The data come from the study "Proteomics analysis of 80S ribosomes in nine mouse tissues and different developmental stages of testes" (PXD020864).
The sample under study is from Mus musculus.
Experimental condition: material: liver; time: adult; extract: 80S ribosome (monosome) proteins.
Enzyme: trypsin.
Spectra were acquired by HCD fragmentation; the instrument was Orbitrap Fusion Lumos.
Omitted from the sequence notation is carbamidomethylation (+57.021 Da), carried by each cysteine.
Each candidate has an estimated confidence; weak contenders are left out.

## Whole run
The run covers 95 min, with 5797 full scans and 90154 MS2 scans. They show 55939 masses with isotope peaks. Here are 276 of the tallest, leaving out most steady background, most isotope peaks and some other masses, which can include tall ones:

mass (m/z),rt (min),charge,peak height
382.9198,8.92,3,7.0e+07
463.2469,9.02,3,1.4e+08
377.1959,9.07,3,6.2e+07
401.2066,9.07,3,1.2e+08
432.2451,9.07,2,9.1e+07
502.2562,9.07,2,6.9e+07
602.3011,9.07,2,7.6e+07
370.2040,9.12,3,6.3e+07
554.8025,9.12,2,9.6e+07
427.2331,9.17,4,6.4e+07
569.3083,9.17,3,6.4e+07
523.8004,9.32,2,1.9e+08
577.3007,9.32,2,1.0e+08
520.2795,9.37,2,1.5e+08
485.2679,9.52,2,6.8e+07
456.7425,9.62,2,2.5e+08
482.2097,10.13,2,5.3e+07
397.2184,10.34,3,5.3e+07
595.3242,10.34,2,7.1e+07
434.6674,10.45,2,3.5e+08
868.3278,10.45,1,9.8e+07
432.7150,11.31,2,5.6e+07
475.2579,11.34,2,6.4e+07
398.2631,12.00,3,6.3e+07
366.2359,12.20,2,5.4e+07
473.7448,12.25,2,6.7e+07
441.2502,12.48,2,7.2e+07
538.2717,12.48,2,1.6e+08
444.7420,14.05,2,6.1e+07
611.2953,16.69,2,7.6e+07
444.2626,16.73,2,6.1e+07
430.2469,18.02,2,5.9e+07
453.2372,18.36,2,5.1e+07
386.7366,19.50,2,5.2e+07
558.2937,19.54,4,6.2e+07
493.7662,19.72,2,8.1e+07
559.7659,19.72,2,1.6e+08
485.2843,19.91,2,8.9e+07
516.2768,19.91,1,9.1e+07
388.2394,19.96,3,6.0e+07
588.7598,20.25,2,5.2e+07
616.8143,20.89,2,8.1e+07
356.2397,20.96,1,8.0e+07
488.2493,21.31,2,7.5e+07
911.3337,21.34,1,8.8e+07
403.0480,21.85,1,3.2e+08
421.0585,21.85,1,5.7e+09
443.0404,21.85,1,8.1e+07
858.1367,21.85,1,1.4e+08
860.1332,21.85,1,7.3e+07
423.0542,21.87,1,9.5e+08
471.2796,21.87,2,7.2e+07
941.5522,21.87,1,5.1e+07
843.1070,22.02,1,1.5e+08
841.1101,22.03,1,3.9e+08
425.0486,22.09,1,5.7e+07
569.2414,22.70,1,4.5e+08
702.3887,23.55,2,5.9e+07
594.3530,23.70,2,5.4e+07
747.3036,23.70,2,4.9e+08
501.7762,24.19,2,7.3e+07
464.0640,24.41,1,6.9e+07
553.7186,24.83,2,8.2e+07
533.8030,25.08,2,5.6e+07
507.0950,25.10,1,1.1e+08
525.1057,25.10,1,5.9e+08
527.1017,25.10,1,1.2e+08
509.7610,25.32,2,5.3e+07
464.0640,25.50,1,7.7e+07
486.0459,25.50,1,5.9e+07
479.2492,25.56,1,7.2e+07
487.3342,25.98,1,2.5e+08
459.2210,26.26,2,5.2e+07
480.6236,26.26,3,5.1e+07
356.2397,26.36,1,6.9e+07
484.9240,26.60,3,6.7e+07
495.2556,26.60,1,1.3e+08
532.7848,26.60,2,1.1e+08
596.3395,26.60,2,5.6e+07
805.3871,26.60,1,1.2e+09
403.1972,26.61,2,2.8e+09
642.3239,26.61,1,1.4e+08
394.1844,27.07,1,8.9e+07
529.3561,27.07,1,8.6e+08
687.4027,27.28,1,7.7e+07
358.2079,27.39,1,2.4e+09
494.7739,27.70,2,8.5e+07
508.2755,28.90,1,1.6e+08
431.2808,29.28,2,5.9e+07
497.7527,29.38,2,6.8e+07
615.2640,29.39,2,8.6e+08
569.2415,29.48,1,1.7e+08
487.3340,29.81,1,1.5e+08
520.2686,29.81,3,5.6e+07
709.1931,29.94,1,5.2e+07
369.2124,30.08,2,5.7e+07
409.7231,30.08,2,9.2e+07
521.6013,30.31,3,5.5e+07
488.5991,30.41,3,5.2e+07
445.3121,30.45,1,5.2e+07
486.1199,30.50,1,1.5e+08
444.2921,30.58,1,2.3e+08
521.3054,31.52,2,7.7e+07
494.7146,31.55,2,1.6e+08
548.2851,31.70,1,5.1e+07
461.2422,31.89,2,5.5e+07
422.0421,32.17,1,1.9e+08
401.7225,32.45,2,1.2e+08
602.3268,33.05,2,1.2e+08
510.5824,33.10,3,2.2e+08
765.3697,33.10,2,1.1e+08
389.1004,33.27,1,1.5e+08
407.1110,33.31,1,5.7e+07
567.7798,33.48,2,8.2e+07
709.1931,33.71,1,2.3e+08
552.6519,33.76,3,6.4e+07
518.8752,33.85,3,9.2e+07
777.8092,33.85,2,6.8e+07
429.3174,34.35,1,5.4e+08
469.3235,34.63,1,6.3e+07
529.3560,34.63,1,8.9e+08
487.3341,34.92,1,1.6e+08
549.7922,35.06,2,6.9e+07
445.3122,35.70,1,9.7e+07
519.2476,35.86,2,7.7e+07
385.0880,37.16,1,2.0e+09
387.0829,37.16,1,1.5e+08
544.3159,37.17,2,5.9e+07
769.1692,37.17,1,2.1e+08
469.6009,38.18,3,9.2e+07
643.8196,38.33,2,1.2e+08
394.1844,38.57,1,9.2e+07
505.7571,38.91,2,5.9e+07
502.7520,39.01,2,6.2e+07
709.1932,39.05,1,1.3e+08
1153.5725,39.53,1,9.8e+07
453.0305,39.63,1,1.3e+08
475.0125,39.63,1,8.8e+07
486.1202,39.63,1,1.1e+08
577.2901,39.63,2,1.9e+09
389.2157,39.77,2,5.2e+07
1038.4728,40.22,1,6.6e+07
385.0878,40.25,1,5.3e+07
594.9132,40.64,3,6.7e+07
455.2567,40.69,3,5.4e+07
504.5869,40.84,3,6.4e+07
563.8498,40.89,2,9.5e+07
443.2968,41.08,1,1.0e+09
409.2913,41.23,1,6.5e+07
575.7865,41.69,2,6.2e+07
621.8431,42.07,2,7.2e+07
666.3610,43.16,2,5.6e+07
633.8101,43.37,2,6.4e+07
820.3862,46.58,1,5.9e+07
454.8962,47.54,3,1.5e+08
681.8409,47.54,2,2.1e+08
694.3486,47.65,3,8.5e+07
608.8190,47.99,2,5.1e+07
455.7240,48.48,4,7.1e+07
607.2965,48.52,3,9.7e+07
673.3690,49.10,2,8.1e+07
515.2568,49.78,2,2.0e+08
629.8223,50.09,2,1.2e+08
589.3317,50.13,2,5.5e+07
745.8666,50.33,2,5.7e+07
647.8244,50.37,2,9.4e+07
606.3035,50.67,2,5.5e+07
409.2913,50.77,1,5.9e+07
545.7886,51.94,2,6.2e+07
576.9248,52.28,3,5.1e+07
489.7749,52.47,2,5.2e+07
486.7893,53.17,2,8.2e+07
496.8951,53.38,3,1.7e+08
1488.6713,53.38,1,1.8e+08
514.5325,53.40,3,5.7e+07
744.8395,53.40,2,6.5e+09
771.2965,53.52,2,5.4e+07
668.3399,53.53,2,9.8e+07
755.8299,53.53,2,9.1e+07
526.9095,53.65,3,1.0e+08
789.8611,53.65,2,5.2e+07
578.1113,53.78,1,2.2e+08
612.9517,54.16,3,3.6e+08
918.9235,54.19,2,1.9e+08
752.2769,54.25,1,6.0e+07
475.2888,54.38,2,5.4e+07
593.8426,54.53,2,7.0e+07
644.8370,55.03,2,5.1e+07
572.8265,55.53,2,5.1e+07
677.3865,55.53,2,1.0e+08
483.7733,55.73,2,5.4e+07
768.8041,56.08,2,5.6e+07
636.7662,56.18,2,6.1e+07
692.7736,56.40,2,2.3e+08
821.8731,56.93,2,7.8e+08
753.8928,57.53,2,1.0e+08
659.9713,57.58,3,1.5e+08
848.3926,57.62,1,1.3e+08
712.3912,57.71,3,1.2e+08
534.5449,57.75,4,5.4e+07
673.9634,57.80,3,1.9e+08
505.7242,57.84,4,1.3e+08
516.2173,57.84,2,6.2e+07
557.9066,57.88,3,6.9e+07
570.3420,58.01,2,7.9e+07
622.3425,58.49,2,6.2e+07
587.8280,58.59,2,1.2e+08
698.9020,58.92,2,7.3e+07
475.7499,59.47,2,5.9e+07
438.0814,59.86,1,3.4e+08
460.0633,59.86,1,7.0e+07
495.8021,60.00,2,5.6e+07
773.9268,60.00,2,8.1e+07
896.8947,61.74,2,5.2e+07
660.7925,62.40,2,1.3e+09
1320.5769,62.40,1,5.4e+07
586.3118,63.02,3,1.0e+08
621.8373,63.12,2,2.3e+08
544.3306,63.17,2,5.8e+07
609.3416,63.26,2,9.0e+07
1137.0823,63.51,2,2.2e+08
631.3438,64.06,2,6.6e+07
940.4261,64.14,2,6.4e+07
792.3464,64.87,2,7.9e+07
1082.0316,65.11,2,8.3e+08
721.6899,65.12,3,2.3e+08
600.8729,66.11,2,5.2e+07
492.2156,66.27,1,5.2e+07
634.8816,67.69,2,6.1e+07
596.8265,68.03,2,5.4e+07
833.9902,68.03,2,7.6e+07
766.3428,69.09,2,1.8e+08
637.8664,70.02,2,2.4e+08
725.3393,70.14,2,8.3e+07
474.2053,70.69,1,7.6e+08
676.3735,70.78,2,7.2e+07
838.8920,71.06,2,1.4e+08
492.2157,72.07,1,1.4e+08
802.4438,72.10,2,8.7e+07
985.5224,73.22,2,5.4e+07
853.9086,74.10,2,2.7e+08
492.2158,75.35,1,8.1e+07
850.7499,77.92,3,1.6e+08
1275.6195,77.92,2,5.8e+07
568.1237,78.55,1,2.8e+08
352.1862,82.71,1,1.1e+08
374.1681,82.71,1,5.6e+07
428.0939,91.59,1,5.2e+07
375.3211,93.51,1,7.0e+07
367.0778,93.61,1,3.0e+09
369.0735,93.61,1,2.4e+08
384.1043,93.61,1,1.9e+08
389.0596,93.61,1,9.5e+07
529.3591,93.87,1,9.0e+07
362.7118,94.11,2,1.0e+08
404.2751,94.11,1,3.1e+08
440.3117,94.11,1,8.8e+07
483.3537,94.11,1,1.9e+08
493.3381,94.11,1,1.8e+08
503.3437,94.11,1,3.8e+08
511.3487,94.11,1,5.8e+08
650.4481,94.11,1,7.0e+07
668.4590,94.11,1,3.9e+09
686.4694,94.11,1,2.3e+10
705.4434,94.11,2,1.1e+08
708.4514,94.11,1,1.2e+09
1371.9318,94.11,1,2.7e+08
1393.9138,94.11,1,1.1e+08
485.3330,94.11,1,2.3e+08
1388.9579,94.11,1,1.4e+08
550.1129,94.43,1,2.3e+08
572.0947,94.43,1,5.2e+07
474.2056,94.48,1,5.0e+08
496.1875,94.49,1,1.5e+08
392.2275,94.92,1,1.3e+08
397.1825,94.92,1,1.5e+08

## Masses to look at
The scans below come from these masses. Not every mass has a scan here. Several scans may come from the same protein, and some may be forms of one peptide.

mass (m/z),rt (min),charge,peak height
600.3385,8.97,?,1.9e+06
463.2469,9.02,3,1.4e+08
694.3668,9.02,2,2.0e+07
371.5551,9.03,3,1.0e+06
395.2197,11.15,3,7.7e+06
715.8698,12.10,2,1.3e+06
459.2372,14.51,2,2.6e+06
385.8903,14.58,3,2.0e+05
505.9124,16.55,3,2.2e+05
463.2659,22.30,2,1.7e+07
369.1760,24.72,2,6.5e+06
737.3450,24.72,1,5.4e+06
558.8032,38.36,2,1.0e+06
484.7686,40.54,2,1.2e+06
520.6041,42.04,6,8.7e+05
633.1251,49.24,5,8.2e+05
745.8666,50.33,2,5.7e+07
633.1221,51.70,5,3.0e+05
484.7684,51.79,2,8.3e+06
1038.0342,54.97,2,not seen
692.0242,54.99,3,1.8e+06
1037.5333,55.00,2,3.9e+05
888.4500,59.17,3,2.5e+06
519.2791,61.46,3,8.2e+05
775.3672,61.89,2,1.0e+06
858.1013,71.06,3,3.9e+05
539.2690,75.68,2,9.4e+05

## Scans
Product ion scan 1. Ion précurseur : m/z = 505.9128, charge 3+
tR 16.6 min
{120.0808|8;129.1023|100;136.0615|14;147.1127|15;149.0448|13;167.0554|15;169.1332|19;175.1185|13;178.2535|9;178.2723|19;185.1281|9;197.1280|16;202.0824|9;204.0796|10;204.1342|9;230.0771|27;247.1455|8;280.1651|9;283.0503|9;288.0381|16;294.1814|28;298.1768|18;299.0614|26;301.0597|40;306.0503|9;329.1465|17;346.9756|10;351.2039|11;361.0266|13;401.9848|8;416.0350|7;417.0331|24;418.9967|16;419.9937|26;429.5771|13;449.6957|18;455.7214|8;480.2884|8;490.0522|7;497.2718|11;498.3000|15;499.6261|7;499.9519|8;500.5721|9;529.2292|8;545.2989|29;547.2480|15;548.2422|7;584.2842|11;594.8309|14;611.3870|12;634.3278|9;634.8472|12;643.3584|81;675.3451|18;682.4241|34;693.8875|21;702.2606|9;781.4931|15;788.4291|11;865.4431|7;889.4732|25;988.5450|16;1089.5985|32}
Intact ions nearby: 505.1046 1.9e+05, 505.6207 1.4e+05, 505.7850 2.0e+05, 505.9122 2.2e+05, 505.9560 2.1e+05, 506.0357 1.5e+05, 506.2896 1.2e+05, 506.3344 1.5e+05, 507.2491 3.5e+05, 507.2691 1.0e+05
Labelled peaks: 147.1127 -> y1 +K, 204.1342 -> y2 +G, 351.2039 -> y3 +F, 865.4431 -> y8, 497.2718 -> y9(2+) +K, 129.1023 -> y1-H2O, 204.0796 -> a2, 120.0808 -> imm. F
Proposed peptides:
1) CAQYKKDGVDFGK (confidence 90%)
Probable co-eluting peptide: KTPVTVTLKENER, 3+, precursor 505.62. Ions: 175.1185 -> y1, 547.2480 -> y4, 675.3451 -> y5, 788.4291 -> y6, 889.4732 -> y7, 988.5450 -> y8

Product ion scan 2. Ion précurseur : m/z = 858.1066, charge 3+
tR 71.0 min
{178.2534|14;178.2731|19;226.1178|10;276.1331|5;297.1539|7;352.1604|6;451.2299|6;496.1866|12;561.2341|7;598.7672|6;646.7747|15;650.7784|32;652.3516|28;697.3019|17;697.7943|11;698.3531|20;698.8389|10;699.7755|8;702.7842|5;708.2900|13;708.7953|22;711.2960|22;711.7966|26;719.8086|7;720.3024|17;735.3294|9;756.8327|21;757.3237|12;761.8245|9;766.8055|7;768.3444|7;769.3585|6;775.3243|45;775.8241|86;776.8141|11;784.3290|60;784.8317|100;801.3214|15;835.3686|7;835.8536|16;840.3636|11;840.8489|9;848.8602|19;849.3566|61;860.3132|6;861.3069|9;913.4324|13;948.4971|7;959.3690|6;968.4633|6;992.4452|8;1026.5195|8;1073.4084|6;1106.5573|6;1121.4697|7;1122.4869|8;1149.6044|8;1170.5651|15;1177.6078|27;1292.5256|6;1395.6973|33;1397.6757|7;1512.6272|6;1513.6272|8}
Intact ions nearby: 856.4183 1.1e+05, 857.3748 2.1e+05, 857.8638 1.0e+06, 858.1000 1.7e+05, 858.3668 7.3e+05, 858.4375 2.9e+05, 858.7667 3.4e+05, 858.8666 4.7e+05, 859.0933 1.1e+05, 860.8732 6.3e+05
Labelled peaks: nothing assigned
Proposed peptides: no peptide assigned

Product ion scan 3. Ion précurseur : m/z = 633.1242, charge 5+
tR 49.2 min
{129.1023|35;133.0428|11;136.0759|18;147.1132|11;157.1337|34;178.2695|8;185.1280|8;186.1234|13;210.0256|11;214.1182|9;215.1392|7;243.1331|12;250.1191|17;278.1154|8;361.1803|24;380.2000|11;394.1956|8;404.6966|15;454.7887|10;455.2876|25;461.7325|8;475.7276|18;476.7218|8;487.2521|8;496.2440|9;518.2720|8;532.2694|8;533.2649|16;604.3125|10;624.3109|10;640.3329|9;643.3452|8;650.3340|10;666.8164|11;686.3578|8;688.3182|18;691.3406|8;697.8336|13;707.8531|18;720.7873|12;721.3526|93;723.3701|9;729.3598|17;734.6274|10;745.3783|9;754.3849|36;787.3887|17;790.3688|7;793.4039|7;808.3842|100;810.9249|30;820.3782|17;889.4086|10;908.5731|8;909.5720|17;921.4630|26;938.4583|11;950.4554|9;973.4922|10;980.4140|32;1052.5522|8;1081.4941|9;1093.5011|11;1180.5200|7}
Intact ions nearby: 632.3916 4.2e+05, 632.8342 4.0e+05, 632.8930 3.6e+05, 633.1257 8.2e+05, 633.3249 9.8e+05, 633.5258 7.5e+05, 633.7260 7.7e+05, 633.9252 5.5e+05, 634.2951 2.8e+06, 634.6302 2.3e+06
Labelled peaks: 147.1132 -> y1 +K, 973.4922 -> y9, 487.2521 -> y9(2+), 707.8531 -> y13(2+), 793.4039 -> y14(2+) +K(carb), 185.1280 -> b2 +AL, 688.3182 -> b6, 787.3887 -> b7 +V, 394.1956 -> b7(2+), 950.4554 -> b8 +Y, 475.7276 -> b8(2+), 532.2694 -> b9(2+) +L, 129.1023 -> y1-H2O, 518.2720 -> y4-H2O, 666.8164 -> b12-H2O(2+), 723.3701 -> b13-H2O(2+), 157.1337 -> a2, 133.0428 -> imm. C(cam), 136.0759 -> imm. Y
Proposed peptides:
1) ALNDHHVYLEGTLLK(carb)PNMVTAGHACTKK (confidence 35%)

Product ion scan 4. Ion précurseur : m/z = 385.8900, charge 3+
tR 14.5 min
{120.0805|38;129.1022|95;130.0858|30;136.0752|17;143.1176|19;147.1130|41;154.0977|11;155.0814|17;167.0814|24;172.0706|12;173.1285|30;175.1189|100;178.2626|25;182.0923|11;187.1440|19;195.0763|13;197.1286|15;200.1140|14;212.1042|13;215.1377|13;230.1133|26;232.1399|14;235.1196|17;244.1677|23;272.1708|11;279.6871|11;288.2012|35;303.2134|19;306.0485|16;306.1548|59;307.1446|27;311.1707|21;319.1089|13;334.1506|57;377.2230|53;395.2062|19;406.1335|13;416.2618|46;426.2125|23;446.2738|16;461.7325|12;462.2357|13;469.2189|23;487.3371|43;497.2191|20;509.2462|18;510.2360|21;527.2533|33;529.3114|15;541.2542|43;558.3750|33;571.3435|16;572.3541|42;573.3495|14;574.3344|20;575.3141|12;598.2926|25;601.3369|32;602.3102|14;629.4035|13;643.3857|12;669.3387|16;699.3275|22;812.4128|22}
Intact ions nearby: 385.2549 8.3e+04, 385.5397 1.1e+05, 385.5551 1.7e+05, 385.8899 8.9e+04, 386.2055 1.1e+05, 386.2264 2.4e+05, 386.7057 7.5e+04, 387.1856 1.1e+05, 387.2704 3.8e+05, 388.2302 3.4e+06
Labelled peaks: 175.1189 -> y1 +R, 303.2134 -> y2 +K, 487.3371 -> y4 +AL, 244.1677 -> y4(2+), 558.3750 -> y5 +A, 279.6871 -> y5(2+), 629.4035 -> y6 +A, 200.1140 -> b1 +(carb)-R, 426.2125 -> b3 +PE, 527.2533 -> b4 +T, 598.2926 -> b5 +A, 669.3387 -> b6 +A, 509.2462 -> b4-H2O, 510.2360 -> b4-NH3
Proposed peptides:
1) (carb)-RPETAAALKR (confidence 65%)

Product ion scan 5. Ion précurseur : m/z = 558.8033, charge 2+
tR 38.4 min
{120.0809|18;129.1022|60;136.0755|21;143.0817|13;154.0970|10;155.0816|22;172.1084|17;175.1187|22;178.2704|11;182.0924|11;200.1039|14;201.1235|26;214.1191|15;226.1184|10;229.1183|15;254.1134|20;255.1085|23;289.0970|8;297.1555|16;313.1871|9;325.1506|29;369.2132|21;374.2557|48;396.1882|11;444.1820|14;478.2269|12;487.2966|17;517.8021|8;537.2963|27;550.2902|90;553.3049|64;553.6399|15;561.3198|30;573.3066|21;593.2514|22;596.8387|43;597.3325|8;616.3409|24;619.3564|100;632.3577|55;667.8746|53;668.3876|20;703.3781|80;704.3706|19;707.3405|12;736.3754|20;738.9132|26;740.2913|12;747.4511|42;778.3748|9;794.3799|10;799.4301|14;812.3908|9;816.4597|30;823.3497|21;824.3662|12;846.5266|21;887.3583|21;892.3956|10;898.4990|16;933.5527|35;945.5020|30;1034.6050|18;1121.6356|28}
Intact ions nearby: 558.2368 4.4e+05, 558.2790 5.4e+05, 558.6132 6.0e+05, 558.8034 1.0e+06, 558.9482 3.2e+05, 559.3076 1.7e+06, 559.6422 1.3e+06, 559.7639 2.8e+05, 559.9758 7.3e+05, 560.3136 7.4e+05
Labelled peaks: 175.1187 -> y1 +R, 487.2966 -> y4 +IAQ, 616.3409 -> y5 +E, 703.3781 -> y6 +S, 816.4597 -> y7 +L, 945.5020 -> y8 +E, 172.1084 -> b1 +(carb)-K, 799.4301 -> y7-NH3, 550.2902 -> precursor-NH3(2+), 313.1871 -> internal IAQ
Proposed peptides:
1) (carb)-KELSEIAQR (confidence 70%)
2) K(carb)ELSEIAQR (confidence 20%)
The doubt is over which residue is modified.

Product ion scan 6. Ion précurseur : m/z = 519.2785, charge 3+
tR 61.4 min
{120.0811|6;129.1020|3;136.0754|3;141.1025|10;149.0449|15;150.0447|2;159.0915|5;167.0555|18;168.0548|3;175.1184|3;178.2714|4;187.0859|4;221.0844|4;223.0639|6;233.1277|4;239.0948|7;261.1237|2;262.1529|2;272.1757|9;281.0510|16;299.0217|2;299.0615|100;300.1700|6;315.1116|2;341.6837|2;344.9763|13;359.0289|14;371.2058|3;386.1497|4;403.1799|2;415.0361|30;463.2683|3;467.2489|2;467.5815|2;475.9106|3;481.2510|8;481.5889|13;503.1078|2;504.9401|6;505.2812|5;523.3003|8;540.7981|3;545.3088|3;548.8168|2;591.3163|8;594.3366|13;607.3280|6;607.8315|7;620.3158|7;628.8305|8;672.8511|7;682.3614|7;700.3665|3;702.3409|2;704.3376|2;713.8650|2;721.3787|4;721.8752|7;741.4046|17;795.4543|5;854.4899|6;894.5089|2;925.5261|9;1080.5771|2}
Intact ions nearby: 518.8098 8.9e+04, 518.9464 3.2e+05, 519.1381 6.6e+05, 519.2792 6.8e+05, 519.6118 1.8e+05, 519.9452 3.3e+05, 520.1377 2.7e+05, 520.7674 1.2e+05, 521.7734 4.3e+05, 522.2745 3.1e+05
Labelled peaks: 175.1184 -> y1 +R, 523.3003 -> y4 +GYK, 262.1529 -> y4(2+), 594.3366 -> y5 +A, 741.4046 -> y6 +F, 371.2058 -> y6(2+), 854.4899 -> y7 +I, 925.5261 -> y8 +A, 463.2683 -> y8(2+), 548.8168 -> y9(2+) +K(carb), 628.8305 -> y10(2+) +C, 721.8752 -> y11(2+) +W, 300.1700 -> b2 +LW, 702.3409 -> b5 +CK(carb)A, 620.3158 -> y10-NH3(2+), 272.1757 -> a2, 120.0811 -> imm. F, 136.0754 -> imm. Y, 159.0915 -> imm. W
Proposed peptides:
1) LWCK(carb)AIFAGYKR (confidence 90%)

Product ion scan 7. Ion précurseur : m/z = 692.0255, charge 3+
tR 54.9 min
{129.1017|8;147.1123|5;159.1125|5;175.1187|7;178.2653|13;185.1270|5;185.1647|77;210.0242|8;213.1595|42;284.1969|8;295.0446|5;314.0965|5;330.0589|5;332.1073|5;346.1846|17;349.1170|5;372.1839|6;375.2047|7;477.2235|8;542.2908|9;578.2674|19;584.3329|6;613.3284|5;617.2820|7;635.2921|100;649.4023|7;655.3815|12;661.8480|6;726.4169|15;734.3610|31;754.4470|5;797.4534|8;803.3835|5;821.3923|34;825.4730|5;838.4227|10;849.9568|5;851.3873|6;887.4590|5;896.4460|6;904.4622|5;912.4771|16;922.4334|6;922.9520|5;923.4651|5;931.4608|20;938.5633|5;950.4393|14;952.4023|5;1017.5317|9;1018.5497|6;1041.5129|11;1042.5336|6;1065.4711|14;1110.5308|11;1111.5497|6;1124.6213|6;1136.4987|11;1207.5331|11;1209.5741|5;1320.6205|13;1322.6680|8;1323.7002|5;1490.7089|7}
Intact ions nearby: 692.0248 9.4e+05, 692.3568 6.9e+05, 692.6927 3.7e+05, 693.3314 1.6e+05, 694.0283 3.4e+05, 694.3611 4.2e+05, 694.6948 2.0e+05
Labelled peaks: 175.1187 -> y1 +R, 346.1846 -> y3 +GN, 477.2235 -> y4 +M, 578.2674 -> y5 +T, 635.2921 -> y6 +G, 734.3610 -> y7 +V, 821.3923 -> y8 +S, 950.4393 -> y9 +E, 1065.4711 -> y10 +D, 1136.4987 -> y11 +A, 1207.5331 -> y12 +A, 1320.6205 -> y13 +L, 1490.7089 -> y15 +GI, 838.4227 -> y17(2+) +GK, 931.4608 -> y19(2+) +AN(deam), 213.1595 -> b2 +IV, 284.1969 -> b3 +A, 584.3329 -> b6 +N(deam)GK, 754.4470 -> b8 +GI, 938.5633 -> b10 +LA, 1124.6213 -> b12 +AD, 617.2820 -> y6-H2O, 803.3835 -> y8-H2O, 922.9520 -> y19-NH3(2+), 661.8480 -> b14-H2O(2+), 185.1647 -> a2, 185.1270 -> internal LA, 314.0965 -> internal DES-H2O, 332.1073 -> internal DES
Proposed peptides:
1) IVAN(deam)GKGILAADESVGTMGNR (confidence 98%)

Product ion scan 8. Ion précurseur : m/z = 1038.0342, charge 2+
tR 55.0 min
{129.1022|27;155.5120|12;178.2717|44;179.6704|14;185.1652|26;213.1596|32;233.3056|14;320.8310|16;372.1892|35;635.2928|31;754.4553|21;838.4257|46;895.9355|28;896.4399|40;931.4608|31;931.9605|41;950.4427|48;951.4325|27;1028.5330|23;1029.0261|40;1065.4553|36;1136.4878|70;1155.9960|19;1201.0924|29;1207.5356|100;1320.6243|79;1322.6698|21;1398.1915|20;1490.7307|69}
Labelled peaks: 635.2928 -> y6, 950.4427 -> y9 +ESV, 1065.4553 -> y10 +D, 1136.4878 -> y11 +A, 1207.5356 -> y12 +A, 1320.6243 -> y13 +L, 1490.7307 -> y15 +GI, 838.4257 -> y17(2+) +GK, 895.9355 -> y18(2+) +N(deam), 931.4608 -> y19(2+) +A, 213.1596 -> b2 +IV, 754.4553 -> b8, 1322.6698 -> b14-H2O, 185.1652 -> a2, 1028.5330 -> precursor-H2O(2+), 1029.0261 -> precursor-NH3(2+), 372.1892 -> internal AN(deam)GK, 896.4399 -> y18(2+) iso1, 931.9605 -> y19(2+) iso1
Proposed peptides:
1) IVAN(deam)GKGILAADESVGTMGNR picked at isotope +1 (confidence 90%)

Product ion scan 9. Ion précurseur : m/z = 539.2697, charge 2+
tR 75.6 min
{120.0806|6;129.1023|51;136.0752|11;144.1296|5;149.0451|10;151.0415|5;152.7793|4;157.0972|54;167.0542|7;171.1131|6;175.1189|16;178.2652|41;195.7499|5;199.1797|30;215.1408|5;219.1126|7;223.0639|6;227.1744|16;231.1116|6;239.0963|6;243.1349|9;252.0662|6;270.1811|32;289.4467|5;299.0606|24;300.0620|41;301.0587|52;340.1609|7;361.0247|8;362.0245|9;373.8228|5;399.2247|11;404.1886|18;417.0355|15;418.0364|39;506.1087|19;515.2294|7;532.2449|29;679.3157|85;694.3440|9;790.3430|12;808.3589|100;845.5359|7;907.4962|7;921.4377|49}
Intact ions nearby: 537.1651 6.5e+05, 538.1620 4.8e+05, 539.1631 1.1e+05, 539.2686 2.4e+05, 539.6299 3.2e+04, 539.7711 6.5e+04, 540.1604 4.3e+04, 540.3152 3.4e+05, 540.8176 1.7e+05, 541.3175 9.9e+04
Labelled peaks: 175.1189 -> y1 +R, 404.1886 -> y3 +ND, 532.2449 -> y4 +Q, 679.3157 -> y5 +F, 340.1609 -> y5(2+), 808.3589 -> y6 +E, 921.4377 -> y7 +L, 157.0972 -> b1 +(carb)-L, 270.1811 -> b2 +L, 399.2247 -> b3 +E, 790.3430 -> y6-H2O, 129.1023 -> a1, 215.1408 -> internal LE-CO, 243.1349 -> internal LE, 120.0806 -> imm. F
Proposed peptides:
1) (carb)-LLEFQNDR (confidence 90%)

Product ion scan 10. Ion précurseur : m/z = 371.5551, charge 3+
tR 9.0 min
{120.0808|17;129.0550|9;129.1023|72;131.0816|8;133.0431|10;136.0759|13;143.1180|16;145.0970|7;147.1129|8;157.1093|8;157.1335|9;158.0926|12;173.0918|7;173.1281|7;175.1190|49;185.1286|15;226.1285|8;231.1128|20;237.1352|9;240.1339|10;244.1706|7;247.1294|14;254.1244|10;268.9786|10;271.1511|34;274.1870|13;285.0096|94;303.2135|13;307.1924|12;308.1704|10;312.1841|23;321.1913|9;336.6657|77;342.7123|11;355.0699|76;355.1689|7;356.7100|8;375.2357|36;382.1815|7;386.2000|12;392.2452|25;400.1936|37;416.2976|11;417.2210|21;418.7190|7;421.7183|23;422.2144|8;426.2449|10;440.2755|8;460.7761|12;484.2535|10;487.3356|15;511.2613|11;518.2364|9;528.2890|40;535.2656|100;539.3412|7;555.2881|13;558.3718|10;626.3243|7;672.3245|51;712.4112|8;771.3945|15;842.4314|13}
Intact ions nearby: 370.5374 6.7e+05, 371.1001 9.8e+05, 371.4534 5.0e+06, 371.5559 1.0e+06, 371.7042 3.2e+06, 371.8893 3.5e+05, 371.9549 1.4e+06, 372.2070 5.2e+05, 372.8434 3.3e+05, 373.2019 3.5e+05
Labelled peaks: 175.1190 -> y1 +R, 303.2135 -> y2 +K, 416.2976 -> y3 +L, 487.3356 -> y4 +A, 244.1706 -> y4(2+), 558.3718 -> y5 +A, 484.2535 -> b4, 555.2881 -> b5 +A, 626.3243 -> b6 +A, 157.1093 -> y1-H2O, 158.0926 -> y1-NH3, 237.1352 -> b2-NH3
Proposed peptides:
1) RPETAAALKR (confidence 90%)

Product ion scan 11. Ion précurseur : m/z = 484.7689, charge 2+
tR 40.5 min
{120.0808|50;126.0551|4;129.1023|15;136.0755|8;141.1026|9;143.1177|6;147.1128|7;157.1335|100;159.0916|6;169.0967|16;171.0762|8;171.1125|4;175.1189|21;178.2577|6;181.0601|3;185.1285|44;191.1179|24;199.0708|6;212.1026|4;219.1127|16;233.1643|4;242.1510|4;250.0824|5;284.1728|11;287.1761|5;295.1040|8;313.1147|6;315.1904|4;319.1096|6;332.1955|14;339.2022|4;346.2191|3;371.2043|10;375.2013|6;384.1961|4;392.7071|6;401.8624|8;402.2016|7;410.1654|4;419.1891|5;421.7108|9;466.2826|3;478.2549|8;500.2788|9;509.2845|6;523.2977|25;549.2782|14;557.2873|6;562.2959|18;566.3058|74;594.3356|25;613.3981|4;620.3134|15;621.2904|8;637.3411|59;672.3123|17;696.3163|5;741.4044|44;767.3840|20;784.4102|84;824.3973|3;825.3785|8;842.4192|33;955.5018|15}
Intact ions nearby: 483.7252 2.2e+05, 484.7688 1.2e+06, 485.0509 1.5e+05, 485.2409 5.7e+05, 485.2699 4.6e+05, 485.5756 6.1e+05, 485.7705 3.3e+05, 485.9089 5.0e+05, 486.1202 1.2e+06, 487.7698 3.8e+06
Labelled peaks: 175.1189 -> y1 +R, 346.2191 -> y2 +K(carb), 509.2845 -> y3 +Y, 566.3058 -> y4 +G, 637.3411 -> y5 +A, 784.4102 -> y6 +F, 392.7071 -> y6(2+), 185.1285 -> b2 +AI, 332.1955 -> b3 +F, 549.2782 -> y4-NH3, 620.3134 -> y5-NH3, 767.3840 -> y6-NH3, 384.1961 -> y6-NH3(2+), 157.1335 -> a2, 191.1179 -> internal FA-CO, 219.1127 -> internal FA, 120.0808 -> imm. F, 136.0755 -> imm. Y
Proposed peptides:
1) AIFAGYK(carb)R (confidence 90%)

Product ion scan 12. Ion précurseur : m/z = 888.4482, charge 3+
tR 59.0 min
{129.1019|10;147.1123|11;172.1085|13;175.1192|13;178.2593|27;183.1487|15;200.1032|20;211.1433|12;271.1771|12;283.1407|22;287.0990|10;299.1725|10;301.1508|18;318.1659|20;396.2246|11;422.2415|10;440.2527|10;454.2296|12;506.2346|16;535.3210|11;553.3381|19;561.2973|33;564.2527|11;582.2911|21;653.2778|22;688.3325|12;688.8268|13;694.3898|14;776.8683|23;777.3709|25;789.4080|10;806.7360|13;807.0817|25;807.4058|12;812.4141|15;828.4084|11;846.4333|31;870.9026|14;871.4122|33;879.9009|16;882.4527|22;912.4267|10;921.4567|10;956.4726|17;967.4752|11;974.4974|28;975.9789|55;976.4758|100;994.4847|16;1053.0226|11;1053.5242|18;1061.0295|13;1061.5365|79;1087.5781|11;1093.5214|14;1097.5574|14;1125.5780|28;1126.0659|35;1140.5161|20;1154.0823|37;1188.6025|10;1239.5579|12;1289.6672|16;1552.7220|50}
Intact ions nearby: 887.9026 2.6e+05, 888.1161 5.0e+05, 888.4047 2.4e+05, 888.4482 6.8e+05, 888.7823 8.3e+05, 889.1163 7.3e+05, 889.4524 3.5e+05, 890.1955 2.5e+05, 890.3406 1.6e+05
Labelled peaks: 147.1123 -> y1 +K, 653.2778 -> y6, 994.4847 -> y9 +NKV, 1552.7220 -> y14, 776.8683 -> y14(2+), 870.9026 -> y16(2+) +ST, 975.9789 -> y18(2+) +PI, 1061.0295 -> y20(2+) +GL, 200.1032 -> b2 +QA, 301.1508 -> b3 +T, 129.1019 -> y1-H2O, 976.4758 -> y9-H2O, 967.4752 -> y18-NH3(2+), 283.1407 -> b3-H2O, 396.2246 -> b4-H2O, 454.2296 -> b5-NH3, 582.2911 -> b7-NH3, 694.3898 -> b8-H2O, 172.1085 -> a2, 882.4527 -> precursor-NH3(3+), 299.1725 -> internal LGAG, 777.3709 -> y14(2+) iso1, 871.4122 -> y16(2+) iso1, 1061.5365 -> y20(2+) iso1
Proposed peptides:
1) QATLGAGLPISTPCTTVNKVCASGMK picked at isotope +1 (confidence 90%)

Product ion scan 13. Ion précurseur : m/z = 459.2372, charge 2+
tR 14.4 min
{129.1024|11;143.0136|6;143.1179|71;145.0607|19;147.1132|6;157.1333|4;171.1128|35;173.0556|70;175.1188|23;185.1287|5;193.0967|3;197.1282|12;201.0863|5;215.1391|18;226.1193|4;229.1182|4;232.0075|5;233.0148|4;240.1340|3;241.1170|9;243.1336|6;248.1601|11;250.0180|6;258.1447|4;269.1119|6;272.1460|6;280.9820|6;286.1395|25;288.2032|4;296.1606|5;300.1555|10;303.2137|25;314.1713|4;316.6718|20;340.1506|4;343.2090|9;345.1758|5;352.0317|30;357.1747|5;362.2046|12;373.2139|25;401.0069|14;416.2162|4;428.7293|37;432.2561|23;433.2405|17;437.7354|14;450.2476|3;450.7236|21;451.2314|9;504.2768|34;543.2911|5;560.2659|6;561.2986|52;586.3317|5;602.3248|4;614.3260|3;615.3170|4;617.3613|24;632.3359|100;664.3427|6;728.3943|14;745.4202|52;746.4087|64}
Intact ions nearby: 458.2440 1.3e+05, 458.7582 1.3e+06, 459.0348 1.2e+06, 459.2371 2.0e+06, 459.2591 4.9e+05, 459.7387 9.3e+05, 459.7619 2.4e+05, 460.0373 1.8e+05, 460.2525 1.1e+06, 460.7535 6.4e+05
Labelled peaks: 175.1188 -> y1 +R, 303.2137 -> y2 +K, 432.2561 -> y3 +E, 561.2986 -> y4 +E, 632.3359 -> y5 +A, 316.6718 -> y5(2+), 745.4202 -> y6 +L, 373.2139 -> y6(2+), 173.0556 -> b1 +(carb)-E, 286.1395 -> b2 +L, 357.1747 -> b3 +A, 543.2911 -> y4-H2O, 272.1460 -> y4-H2O(2+), 614.3260 -> y5-H2O, 728.3943 -> y6-NH3, 145.0607 -> a1, 258.1447 -> a2, 450.7236 -> precursor-NH3(2+), 157.1333 -> internal LA-CO, 185.1287 -> internal LA, 201.0863 -> internal AE, 296.1606 -> internal LAE-H2O, 314.1713 -> internal LAE
Proposed peptides:
1) (carb)-ELAEEKR (confidence 90%)

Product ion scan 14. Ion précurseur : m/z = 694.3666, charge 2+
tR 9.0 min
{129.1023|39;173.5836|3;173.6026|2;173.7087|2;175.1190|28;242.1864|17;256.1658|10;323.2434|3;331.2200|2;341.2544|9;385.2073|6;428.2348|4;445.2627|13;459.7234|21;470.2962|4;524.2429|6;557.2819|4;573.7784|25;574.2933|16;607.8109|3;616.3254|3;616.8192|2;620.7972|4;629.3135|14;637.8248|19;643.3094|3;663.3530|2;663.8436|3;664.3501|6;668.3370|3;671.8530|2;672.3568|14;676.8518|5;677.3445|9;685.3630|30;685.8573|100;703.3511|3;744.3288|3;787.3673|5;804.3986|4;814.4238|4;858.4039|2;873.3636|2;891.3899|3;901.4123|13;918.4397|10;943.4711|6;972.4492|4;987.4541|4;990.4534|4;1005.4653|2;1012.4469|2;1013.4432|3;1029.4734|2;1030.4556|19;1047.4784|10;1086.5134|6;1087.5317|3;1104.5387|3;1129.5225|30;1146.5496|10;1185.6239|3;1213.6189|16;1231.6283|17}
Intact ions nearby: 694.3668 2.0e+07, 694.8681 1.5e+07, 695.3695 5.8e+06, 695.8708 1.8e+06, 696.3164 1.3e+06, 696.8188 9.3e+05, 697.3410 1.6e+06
Labelled peaks: 175.1190 -> y1 +R, 331.2200 -> y2 +R, 445.2627 -> y3 +N, 703.3511 -> y5 +EE, 804.3986 -> y6 +T, 918.4397 -> y7 +N, 459.7234 -> y7(2+), 1047.4784 -> y8 +E, 524.2429 -> y8(2+), 1146.5496 -> y9 +V, 573.7784 -> y9(2+), 637.8248 -> y10(2+) +K, 242.1864 -> b2 +IK, 341.2544 -> b3 +V, 470.2962 -> b4 +E, 814.4238 -> b7 +NTE, 943.4711 -> b8 +E, 1213.6189 -> b10 +NR, 428.2348 -> y3-NH3, 557.2819 -> y4-NH3, 787.3673 -> y6-NH3, 901.4123 -> y7-NH3, 1029.4734 -> y8-H2O, 1030.4556 -> y8-NH3, 1129.5225 -> y9-NH3, 629.3135 -> y10-NH3(2+), 323.2434 -> b3-H2O, 1185.6239 -> a10, 685.3630 -> precursor-H2O(2+), 685.8573 -> precursor-NH3(2+)
Proposed peptides:
1) IKVENTEENRR (confidence 99%)

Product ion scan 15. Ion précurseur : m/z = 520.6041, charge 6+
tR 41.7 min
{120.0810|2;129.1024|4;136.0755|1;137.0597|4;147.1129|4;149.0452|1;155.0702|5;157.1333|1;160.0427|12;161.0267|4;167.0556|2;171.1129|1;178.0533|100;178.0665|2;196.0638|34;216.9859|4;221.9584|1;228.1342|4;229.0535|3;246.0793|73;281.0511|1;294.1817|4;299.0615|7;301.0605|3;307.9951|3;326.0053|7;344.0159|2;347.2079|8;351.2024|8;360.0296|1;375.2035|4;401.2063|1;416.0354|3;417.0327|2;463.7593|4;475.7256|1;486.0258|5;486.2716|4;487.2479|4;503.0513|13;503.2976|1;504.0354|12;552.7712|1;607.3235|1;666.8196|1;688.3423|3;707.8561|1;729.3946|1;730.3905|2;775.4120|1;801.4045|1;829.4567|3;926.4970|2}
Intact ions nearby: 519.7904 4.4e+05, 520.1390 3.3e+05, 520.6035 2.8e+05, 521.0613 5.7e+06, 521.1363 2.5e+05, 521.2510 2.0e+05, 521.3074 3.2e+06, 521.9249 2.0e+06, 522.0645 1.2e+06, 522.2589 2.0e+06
Labelled peaks: 147.1129 -> y1 +K, 607.3235 -> y5, 801.4045 -> y7 +GH, 401.2063 -> y7(2+), 487.2479 -> y9(2+) +TA, 707.8561 -> y13(2+), 475.7256 -> b8(2+), 129.1024 -> y1-H2O, 926.4970 -> y17-H2O(2+), 666.8196 -> b12-H2O(2+), 157.1333 -> a2, 136.0755 -> imm. Y
Proposed peptides:
1) ALNDHHVYLEGTLLKPNMVTAGHACTKK (confidence 60%)

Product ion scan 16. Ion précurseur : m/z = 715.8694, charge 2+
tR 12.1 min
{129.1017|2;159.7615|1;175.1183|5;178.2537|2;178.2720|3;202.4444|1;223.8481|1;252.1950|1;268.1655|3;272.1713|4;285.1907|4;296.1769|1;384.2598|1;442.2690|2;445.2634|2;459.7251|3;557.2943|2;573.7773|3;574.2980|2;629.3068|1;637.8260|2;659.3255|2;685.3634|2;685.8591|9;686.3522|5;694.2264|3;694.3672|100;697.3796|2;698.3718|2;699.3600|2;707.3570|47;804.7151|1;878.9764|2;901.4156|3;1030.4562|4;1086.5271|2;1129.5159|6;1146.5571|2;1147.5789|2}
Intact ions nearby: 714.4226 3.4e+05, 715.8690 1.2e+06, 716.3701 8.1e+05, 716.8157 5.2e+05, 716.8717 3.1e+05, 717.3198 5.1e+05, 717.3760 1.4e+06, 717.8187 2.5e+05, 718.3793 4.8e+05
Against scan 14, this peptide measures about 43.01 Da heavier. The peaks in common include scan 14's y1, y3, y7(2+), y9, y9(2+) and y10(2+). Moved by the same mass: that scan's b2 to 285.1907, b3 to 384.2598.
Labelled peaks: 175.1183 -> y1 +R, 445.2634 -> y3 +NR, 574.2980 -> y4 +E, 459.7251 -> y7(2+) +NTE, 1146.5571 -> y9 +VE, 573.7773 -> y9(2+), 637.8260 -> y10(2+) +K, 285.1907 -> b2 +(carb)-IK, 384.2598 -> b3 +V, 901.4156 -> y7-NH3, 1030.4562 -> y8-NH3, 1129.5159 -> y9-NH3, 629.3068 -> y10-NH3(2+), 268.1655 -> b2-NH3, 129.1017 -> a1, 707.3570 -> precursor-NH3(2+)
Proposed peptides:
1) (carb)-IKVENTEENRR (confidence 65%)
2) IK(carb)VENTEENRR (confidence 20%)
The doubt is over which residue is modified.

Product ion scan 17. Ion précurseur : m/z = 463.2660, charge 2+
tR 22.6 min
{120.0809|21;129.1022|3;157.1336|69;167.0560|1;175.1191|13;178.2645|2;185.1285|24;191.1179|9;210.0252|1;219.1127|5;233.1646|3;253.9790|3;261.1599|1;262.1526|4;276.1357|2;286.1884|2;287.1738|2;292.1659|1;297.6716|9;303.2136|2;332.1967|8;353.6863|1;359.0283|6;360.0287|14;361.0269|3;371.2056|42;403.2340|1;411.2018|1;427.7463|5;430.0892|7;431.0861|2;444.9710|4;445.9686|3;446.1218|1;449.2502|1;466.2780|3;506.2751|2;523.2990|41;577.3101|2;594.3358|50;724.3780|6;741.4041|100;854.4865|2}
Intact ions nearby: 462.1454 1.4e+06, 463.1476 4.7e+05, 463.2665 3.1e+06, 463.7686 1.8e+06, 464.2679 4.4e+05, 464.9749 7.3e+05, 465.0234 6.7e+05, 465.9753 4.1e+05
Compared with scan 11, this peptide measures about 43.01 Da lighter. The peaks in common include that scan's b2, b3 and y1. Moved by the same mass: scan 11's y2 to 303.2136, y3 to 466.2780, y4 to 523.2990, y5 to 594.3358, y6 to 741.4041.
Labelled peaks: 175.1191 -> y1 +R, 303.2136 -> y2 +K, 466.2780 -> y3 +Y, 523.2990 -> y4 +G, 262.1526 -> y4(2+), 594.3358 -> y5 +A, 297.6716 -> y5(2+), 741.4041 -> y6 +F, 371.2056 -> y6(2+), 854.4865 -> y7 +I, 427.7463 -> y7(2+), 185.1285 -> b2 +AI, 332.1967 -> b3 +F, 403.2340 -> b4 +A, 286.1884 -> y2-NH3, 449.2502 -> y3-NH3, 506.2751 -> y4-NH3, 577.3101 -> y5-NH3, 724.3780 -> y6-NH3, 157.1336 -> a2, 191.1179 -> internal FA-CO, 219.1127 -> internal FA, 233.1646 -> internal IF-CO, 261.1599 -> internal IF, 276.1357 -> internal FAG, 292.1659 -> internal YK, 120.0809 -> imm. F
Proposed peptides:
1) AIFAGYKR (confidence 99%)

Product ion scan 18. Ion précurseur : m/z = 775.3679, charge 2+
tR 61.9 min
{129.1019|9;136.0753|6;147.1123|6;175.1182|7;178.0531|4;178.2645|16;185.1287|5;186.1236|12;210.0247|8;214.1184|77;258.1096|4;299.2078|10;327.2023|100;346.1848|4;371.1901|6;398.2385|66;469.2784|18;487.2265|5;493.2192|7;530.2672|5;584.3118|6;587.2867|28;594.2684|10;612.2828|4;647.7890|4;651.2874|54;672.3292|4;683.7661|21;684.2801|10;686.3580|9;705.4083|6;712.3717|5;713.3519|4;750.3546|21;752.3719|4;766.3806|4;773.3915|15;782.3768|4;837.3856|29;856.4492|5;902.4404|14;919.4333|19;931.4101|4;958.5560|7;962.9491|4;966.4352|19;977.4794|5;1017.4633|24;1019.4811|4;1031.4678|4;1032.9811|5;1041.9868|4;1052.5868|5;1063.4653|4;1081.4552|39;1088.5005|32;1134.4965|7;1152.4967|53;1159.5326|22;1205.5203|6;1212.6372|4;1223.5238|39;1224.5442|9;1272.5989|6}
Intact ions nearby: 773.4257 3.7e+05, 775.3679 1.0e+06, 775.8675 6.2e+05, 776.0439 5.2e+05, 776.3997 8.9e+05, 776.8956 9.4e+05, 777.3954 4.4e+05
Labelled peaks: 175.1182 -> y1 +R, 346.1848 -> y3 +GN, 493.2192 -> y4 +M(ox), 594.2684 -> y5 +T, 651.2874 -> y6 +G, 750.3546 -> y7 +V, 837.3856 -> y8 +S, 966.4352 -> y9 +E, 1081.4552 -> y10 +D, 1152.4967 -> y11 +A, 1223.5238 -> y12 +A, 214.1184 -> b2 +(carb)-GI, 327.2023 -> b3 +L, 398.2385 -> b4 +A, 469.2784 -> b5 +A, 584.3118 -> b6 +D, 713.3519 -> b7 +E, 530.2672 -> y5-CH4SO, 587.2867 -> y6-CH4SO, 686.3580 -> y7-CH4SO, 773.3915 -> y8-CH4SO, 1017.4633 -> y10-CH4SO, 1088.5005 -> y11-CH4SO, 1134.4965 -> y11-H2O, 1159.5326 -> y12-CH4SO, 1205.5203 -> y12-H2O, 782.3768 -> b8-H2O, 186.1236 -> a2, 299.2078 -> a3, 185.1287 -> internal LA, 258.1096 -> internal AAD, 371.1901 -> internal LAAD
Proposed peptides:
1) (carb)-GILAADESVGTM(ox)GNR (confidence 90%)

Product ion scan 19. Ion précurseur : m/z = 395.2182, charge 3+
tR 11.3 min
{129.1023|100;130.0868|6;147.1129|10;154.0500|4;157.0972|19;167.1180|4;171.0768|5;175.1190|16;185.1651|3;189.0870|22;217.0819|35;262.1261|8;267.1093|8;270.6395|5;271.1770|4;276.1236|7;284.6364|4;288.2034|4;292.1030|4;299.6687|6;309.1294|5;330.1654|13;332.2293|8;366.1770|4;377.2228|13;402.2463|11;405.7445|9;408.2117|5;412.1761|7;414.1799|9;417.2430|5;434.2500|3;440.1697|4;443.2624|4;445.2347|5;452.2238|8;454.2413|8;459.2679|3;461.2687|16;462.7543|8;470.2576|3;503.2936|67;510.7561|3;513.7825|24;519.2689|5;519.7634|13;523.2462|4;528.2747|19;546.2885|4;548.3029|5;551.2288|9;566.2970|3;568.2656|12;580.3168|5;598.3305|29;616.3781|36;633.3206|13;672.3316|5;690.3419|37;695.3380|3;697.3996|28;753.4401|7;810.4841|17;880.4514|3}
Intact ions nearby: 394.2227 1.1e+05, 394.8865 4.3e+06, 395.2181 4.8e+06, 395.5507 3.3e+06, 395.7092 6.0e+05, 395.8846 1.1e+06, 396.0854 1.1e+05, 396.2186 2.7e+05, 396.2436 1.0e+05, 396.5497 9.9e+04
Labelled peaks: 175.1190 -> y1 +R, 288.2034 -> y2 +L, 402.2463 -> y3 +N, 503.2936 -> y4 +T, 616.3781 -> y5 +L, 753.4401 -> y6 +H, 377.2228 -> y6(2+), 462.7543 -> y8(2+) +GN, 528.2747 -> y9(2+) +M, 568.2656 -> b5, 284.6364 -> b5(2+), 271.1770 -> y2-NH3, 454.2413 -> y8-NH3(2+), 519.2689 -> y9-H2O(2+), 519.7634 -> y9-NH3(2+), 414.1799 -> b4-NH3, 276.1236 -> b5-NH3(2+), 309.1294 -> internal GNH, 440.1697 -> internal MGNH
Proposed peptides:
1) KMGNHLTNLR (confidence 99%)
Probable co-eluting peptide: GVSEIVHEGKK, 3+, precursor 394.89. Ions: 147.1129 -> y1, 157.0972 -> b2, 332.2293 -> y3, 461.2687 -> y4, 598.3305 -> y5, 697.3996 -> y6, 810.4841 -> y7

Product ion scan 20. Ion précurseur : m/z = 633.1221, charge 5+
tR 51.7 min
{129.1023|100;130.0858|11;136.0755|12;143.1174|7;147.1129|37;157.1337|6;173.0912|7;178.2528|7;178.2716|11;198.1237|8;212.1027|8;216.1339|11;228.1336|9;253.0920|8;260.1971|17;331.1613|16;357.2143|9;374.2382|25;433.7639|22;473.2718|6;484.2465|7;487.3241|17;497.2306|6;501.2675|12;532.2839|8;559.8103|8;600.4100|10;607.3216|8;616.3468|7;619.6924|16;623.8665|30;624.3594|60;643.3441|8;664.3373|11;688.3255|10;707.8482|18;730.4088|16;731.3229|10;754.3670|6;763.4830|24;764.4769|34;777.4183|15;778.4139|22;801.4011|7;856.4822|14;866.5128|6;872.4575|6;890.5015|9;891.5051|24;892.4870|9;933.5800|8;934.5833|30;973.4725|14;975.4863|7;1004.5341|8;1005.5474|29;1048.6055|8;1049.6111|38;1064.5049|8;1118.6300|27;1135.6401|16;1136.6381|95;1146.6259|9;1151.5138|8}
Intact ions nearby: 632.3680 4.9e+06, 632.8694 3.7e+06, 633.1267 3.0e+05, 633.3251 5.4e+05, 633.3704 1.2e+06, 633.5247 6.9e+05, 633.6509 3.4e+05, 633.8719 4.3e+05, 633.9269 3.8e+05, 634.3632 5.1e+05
Labelled peaks: 147.1129 -> y1 +K, 607.3216 -> y5, 801.4011 -> y7 +GH, 973.4725 -> y9 +TA, 707.8482 -> y13(2+), 228.1336 -> b2 +(carb)-AL, 731.3229 -> b6, 497.2306 -> b8(2+) +VY, 129.1023 -> y1-H2O, 130.0858 -> y1-NH3, 688.3255 -> b12-H2O(2+), 136.0755 -> imm. Y
Proposed peptides:
1) (carb)-ALNDHHVYLEGTLLKPNMVTAGHACTKK (confidence 35%)

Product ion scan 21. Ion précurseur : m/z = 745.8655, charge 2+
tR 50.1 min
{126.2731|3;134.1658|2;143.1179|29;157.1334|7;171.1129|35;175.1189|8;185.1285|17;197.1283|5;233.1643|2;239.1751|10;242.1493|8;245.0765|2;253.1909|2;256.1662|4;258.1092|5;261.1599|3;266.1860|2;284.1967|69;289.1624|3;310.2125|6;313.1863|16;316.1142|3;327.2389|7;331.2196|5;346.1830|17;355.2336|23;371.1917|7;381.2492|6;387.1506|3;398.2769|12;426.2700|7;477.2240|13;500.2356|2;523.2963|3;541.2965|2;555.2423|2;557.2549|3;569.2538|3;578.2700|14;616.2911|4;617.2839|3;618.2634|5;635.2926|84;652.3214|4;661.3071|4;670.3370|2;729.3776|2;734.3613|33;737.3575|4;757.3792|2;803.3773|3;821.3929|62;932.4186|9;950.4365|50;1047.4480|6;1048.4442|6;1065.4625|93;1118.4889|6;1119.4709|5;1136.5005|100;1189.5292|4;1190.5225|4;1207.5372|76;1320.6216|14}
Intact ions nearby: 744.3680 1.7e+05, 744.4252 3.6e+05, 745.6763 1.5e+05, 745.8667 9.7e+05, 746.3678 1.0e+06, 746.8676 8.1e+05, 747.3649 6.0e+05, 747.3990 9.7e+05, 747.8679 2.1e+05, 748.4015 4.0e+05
Against scan 7, this peptide measures about 583.34 Da lighter. The peaks in common include that scan's y6, y7, y8, y9, y10, y11, y12 and y13. Shifted by that mass: that scan's b8 to 171.1129 (b2 here), b10 to 355.2336 (b4 here), b12 to 541.2965 (b6 here).
Labelled peaks: 175.1189 -> y1 +R, 289.1624 -> y2 +N, 346.1830 -> y3 +G, 477.2240 -> y4 +M, 578.2700 -> y5 +T, 635.2926 -> y6 +G, 734.3613 -> y7 +V, 821.3929 -> y8 +S, 950.4365 -> y9 +E, 1065.4625 -> y10 +D, 1136.5005 -> y11 +A, 1207.5372 -> y12 +A, 1320.6216 -> y13 +L, 171.1129 -> b2 +GI, 284.1967 -> b3 +L, 355.2336 -> b4 +A, 426.2700 -> b5 +A, 541.2965 -> b6 +D, 670.3370 -> b7 +E, 757.3792 -> b8 +S, 617.2839 -> y6-H2O, 618.2634 -> y6-NH3, 803.3773 -> y8-H2O, 932.4186 -> y9-H2O, 1047.4480 -> y10-H2O, 1048.4442 -> y10-NH3, 1118.4889 -> y11-H2O, 1119.4709 -> y11-NH3, 1189.5292 -> y12-H2O, 266.1860 -> b3-H2O, 143.1179 -> a2, 327.2389 -> a4, 398.2769 -> a5, 729.3776 -> a8, 737.3575 -> precursor-NH3(2+), 157.1334 -> internal LA-CO, 185.1285 -> internal LA, 245.0765 -> internal DE, 256.1662 -> internal LAA, 258.1092 -> internal AAD, 316.1142 -> internal ADE, 371.1917 -> internal LAAD, 387.1506 -> internal AADE, 1190.5225 -> y12-H2O iso1
Proposed peptides:
1) GILAADESVGTMGNR (confidence 99%)

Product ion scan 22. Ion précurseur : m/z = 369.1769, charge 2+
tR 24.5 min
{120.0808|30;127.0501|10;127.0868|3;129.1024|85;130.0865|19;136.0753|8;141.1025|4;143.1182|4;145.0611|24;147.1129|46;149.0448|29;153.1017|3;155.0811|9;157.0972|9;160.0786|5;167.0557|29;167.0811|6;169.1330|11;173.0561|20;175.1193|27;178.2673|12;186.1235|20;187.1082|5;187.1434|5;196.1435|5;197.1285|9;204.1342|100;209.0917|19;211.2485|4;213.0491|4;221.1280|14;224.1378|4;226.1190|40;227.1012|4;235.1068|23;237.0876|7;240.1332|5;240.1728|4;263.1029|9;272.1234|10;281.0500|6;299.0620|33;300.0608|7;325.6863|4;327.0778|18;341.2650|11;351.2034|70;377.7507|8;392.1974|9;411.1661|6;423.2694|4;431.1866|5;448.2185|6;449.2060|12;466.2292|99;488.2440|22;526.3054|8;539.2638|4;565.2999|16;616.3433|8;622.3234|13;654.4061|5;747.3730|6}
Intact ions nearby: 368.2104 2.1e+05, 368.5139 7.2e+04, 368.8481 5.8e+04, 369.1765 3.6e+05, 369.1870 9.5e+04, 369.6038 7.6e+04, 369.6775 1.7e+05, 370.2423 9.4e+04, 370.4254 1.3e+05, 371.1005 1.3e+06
Against scan 1, the neutral mass is about 778.38 Da lighter. The peaks in common include that scan's y1, y2 and y3.
Labelled peaks: 147.1129 -> y1 +K, 204.1342 -> y2 +G, 351.2034 -> y3 +F, 466.2292 -> y4 +D, 565.2999 -> y5 +V, 622.3234 -> y6 +G, 173.0561 -> b2 +DG, 272.1234 -> b3 +V, 129.1024 -> y1-H2O, 130.0865 -> y1-NH3, 186.1235 -> y2-H2O, 187.1082 -> y2-NH3, 448.2185 -> y4-H2O, 449.2060 -> y4-NH3, 145.0611 -> a2, 157.0972 -> internal GV, 235.1068 -> internal DF-CO, 263.1029 -> internal DF, 120.0808 -> imm. F
Proposed peptides:
1) DGVDFGK (confidence 99%)

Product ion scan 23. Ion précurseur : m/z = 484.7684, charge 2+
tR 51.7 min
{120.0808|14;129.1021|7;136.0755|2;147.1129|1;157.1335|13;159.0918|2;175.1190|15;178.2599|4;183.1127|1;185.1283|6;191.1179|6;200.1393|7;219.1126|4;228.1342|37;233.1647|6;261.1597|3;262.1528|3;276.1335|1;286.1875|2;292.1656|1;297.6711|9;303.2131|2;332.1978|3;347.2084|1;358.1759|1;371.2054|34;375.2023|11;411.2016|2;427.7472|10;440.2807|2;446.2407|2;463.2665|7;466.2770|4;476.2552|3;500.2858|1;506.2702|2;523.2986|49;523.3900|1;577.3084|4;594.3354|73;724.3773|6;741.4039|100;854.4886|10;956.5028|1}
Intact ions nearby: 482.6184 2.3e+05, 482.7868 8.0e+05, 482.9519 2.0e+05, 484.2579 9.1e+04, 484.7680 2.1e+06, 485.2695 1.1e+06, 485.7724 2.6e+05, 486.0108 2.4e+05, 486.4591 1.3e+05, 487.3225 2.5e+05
Compared with scan 17, the neutral mass is about 43.00 Da heavier. Shared peaks include scan 17's y4, y4(2+), y5, y5(2+), y6, y6(2+), y7 and y7(2+). Shifted by that mass: that scan's b2 to 228.1342, b3 to 375.2023, b4 to 446.2407.
Labelled peaks: 175.1190 -> y1 +R, 303.2131 -> y2 +K, 466.2770 -> y3 +Y, 523.2986 -> y4 +G, 262.1528 -> y4(2+), 594.3354 -> y5 +A, 297.6711 -> y5(2+), 741.4039 -> y6 +F, 371.2054 -> y6(2+), 854.4886 -> y7 +I, 427.7472 -> y7(2+), 228.1342 -> b2 +(carb)-AI, 375.2023 -> b3 +F, 446.2407 -> b4 +A, 286.1875 -> y2-NH3, 506.2702 -> y4-NH3, 577.3084 -> y5-NH3, 724.3773 -> y6-NH3, 200.1393 -> a2, 347.2084 -> a3, 476.2552 -> precursor-NH3(2+), 191.1179 -> internal FA-CO, 219.1126 -> internal FA, 233.1647 -> internal IF-CO, 261.1597 -> internal IF, 276.1335 -> internal FAG, 292.1656 -> internal YK, 332.1978 -> internal IFA, 120.0808 -> imm. F, 136.0755 -> imm. Y
Proposed peptides:
1) (carb)-AIFAGYKR (confidence 85%)

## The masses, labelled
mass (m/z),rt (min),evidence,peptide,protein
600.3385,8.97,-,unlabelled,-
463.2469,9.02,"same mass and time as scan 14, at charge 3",IKVENTEENRR,Aldob
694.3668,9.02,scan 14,IKVENTEENRR,Aldob
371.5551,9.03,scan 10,RPETAAALKR,Mrps6
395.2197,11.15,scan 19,KMGNHLTNLR,Ftl1
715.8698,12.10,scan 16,(carb)-IKVENTEENRR (site uncertain),Aldob
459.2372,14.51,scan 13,(carb)-ELAEEKR,Ftl1 (or a close relative)
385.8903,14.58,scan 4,(carb)-RPETAAALKR (uncertain),"Mrps6, if the peptide is right"
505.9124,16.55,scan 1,CAQYKKDGVDFGK,Aldob
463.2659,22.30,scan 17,AIFAGYKR,Rpl35a
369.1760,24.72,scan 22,DGVDFGK,Aldob
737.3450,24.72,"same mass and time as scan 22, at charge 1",DGVDFGK,Aldob
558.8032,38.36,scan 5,(carb)-KELSEIAQR (site uncertain),Aldob
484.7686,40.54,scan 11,AIFAGYK(carb)R,Rpl35a
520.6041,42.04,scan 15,ALNDHHVYLEGTLLKPNMVTAGHACTKK (uncertain),"Aldob, if the peptide is right"
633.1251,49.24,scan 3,ALNDHHVYLEGTLLK(carb)PNMVTAGHACTKK (only a guess),"Aldob, if the peptide is right"
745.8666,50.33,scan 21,GILAADESVGTMGNR,Aldob
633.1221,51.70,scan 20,(carb)-ALNDHHVYLEGTLLKPNMVTAGHACTKK (only a guess),"Aldob, if the peptide is right"
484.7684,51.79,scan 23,(carb)-AIFAGYKR,Rpl35a
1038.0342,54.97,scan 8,IVAN(deam)GKGILAADESVGTMGNR picked at isotope +1,Aldob
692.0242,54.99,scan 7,IVAN(deam)GKGILAADESVGTMGNR,Aldob
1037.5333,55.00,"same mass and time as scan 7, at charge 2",IVAN(deam)GKGILAADESVGTMGNR,Aldob
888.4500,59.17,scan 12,QATLGAGLPISTPCTTVNKVCASGMK picked at isotope +1,Acat1
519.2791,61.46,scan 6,LWCK(carb)AIFAGYKR,Rpl35a
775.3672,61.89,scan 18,(carb)-GILAADESVGTM(ox)GNR,Aldob
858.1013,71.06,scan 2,unlabelled,-
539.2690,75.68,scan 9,(carb)-LLEFQNDR,Ftl1

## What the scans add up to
- Scans 1, 5, 7, 8, 14, 16, 18, 21 and 22: 6 peptides of Fructose-bisphosphate aldolase B (Aldob, Q91Y97). These scans cover residues 14-43, 47-57 and 135-147 of its 364 residues. Scans 3, 15 and 20 may belong here too.
- Scans 6, 11, 17 and 23: 2 peptides of Large ribosomal subunit protein eL33 (Rpl35a, O55142). These scans cover residues 5-16 of its 110 residues.
- Scans 9, 13 and 19: 3 peptides of Ferritin light chain 1 (Ftl1, P29391). These scans cover residues 54-60, 66-73 and 144-153 of its 183 residues. 1 of the peptides could also come from a close relative.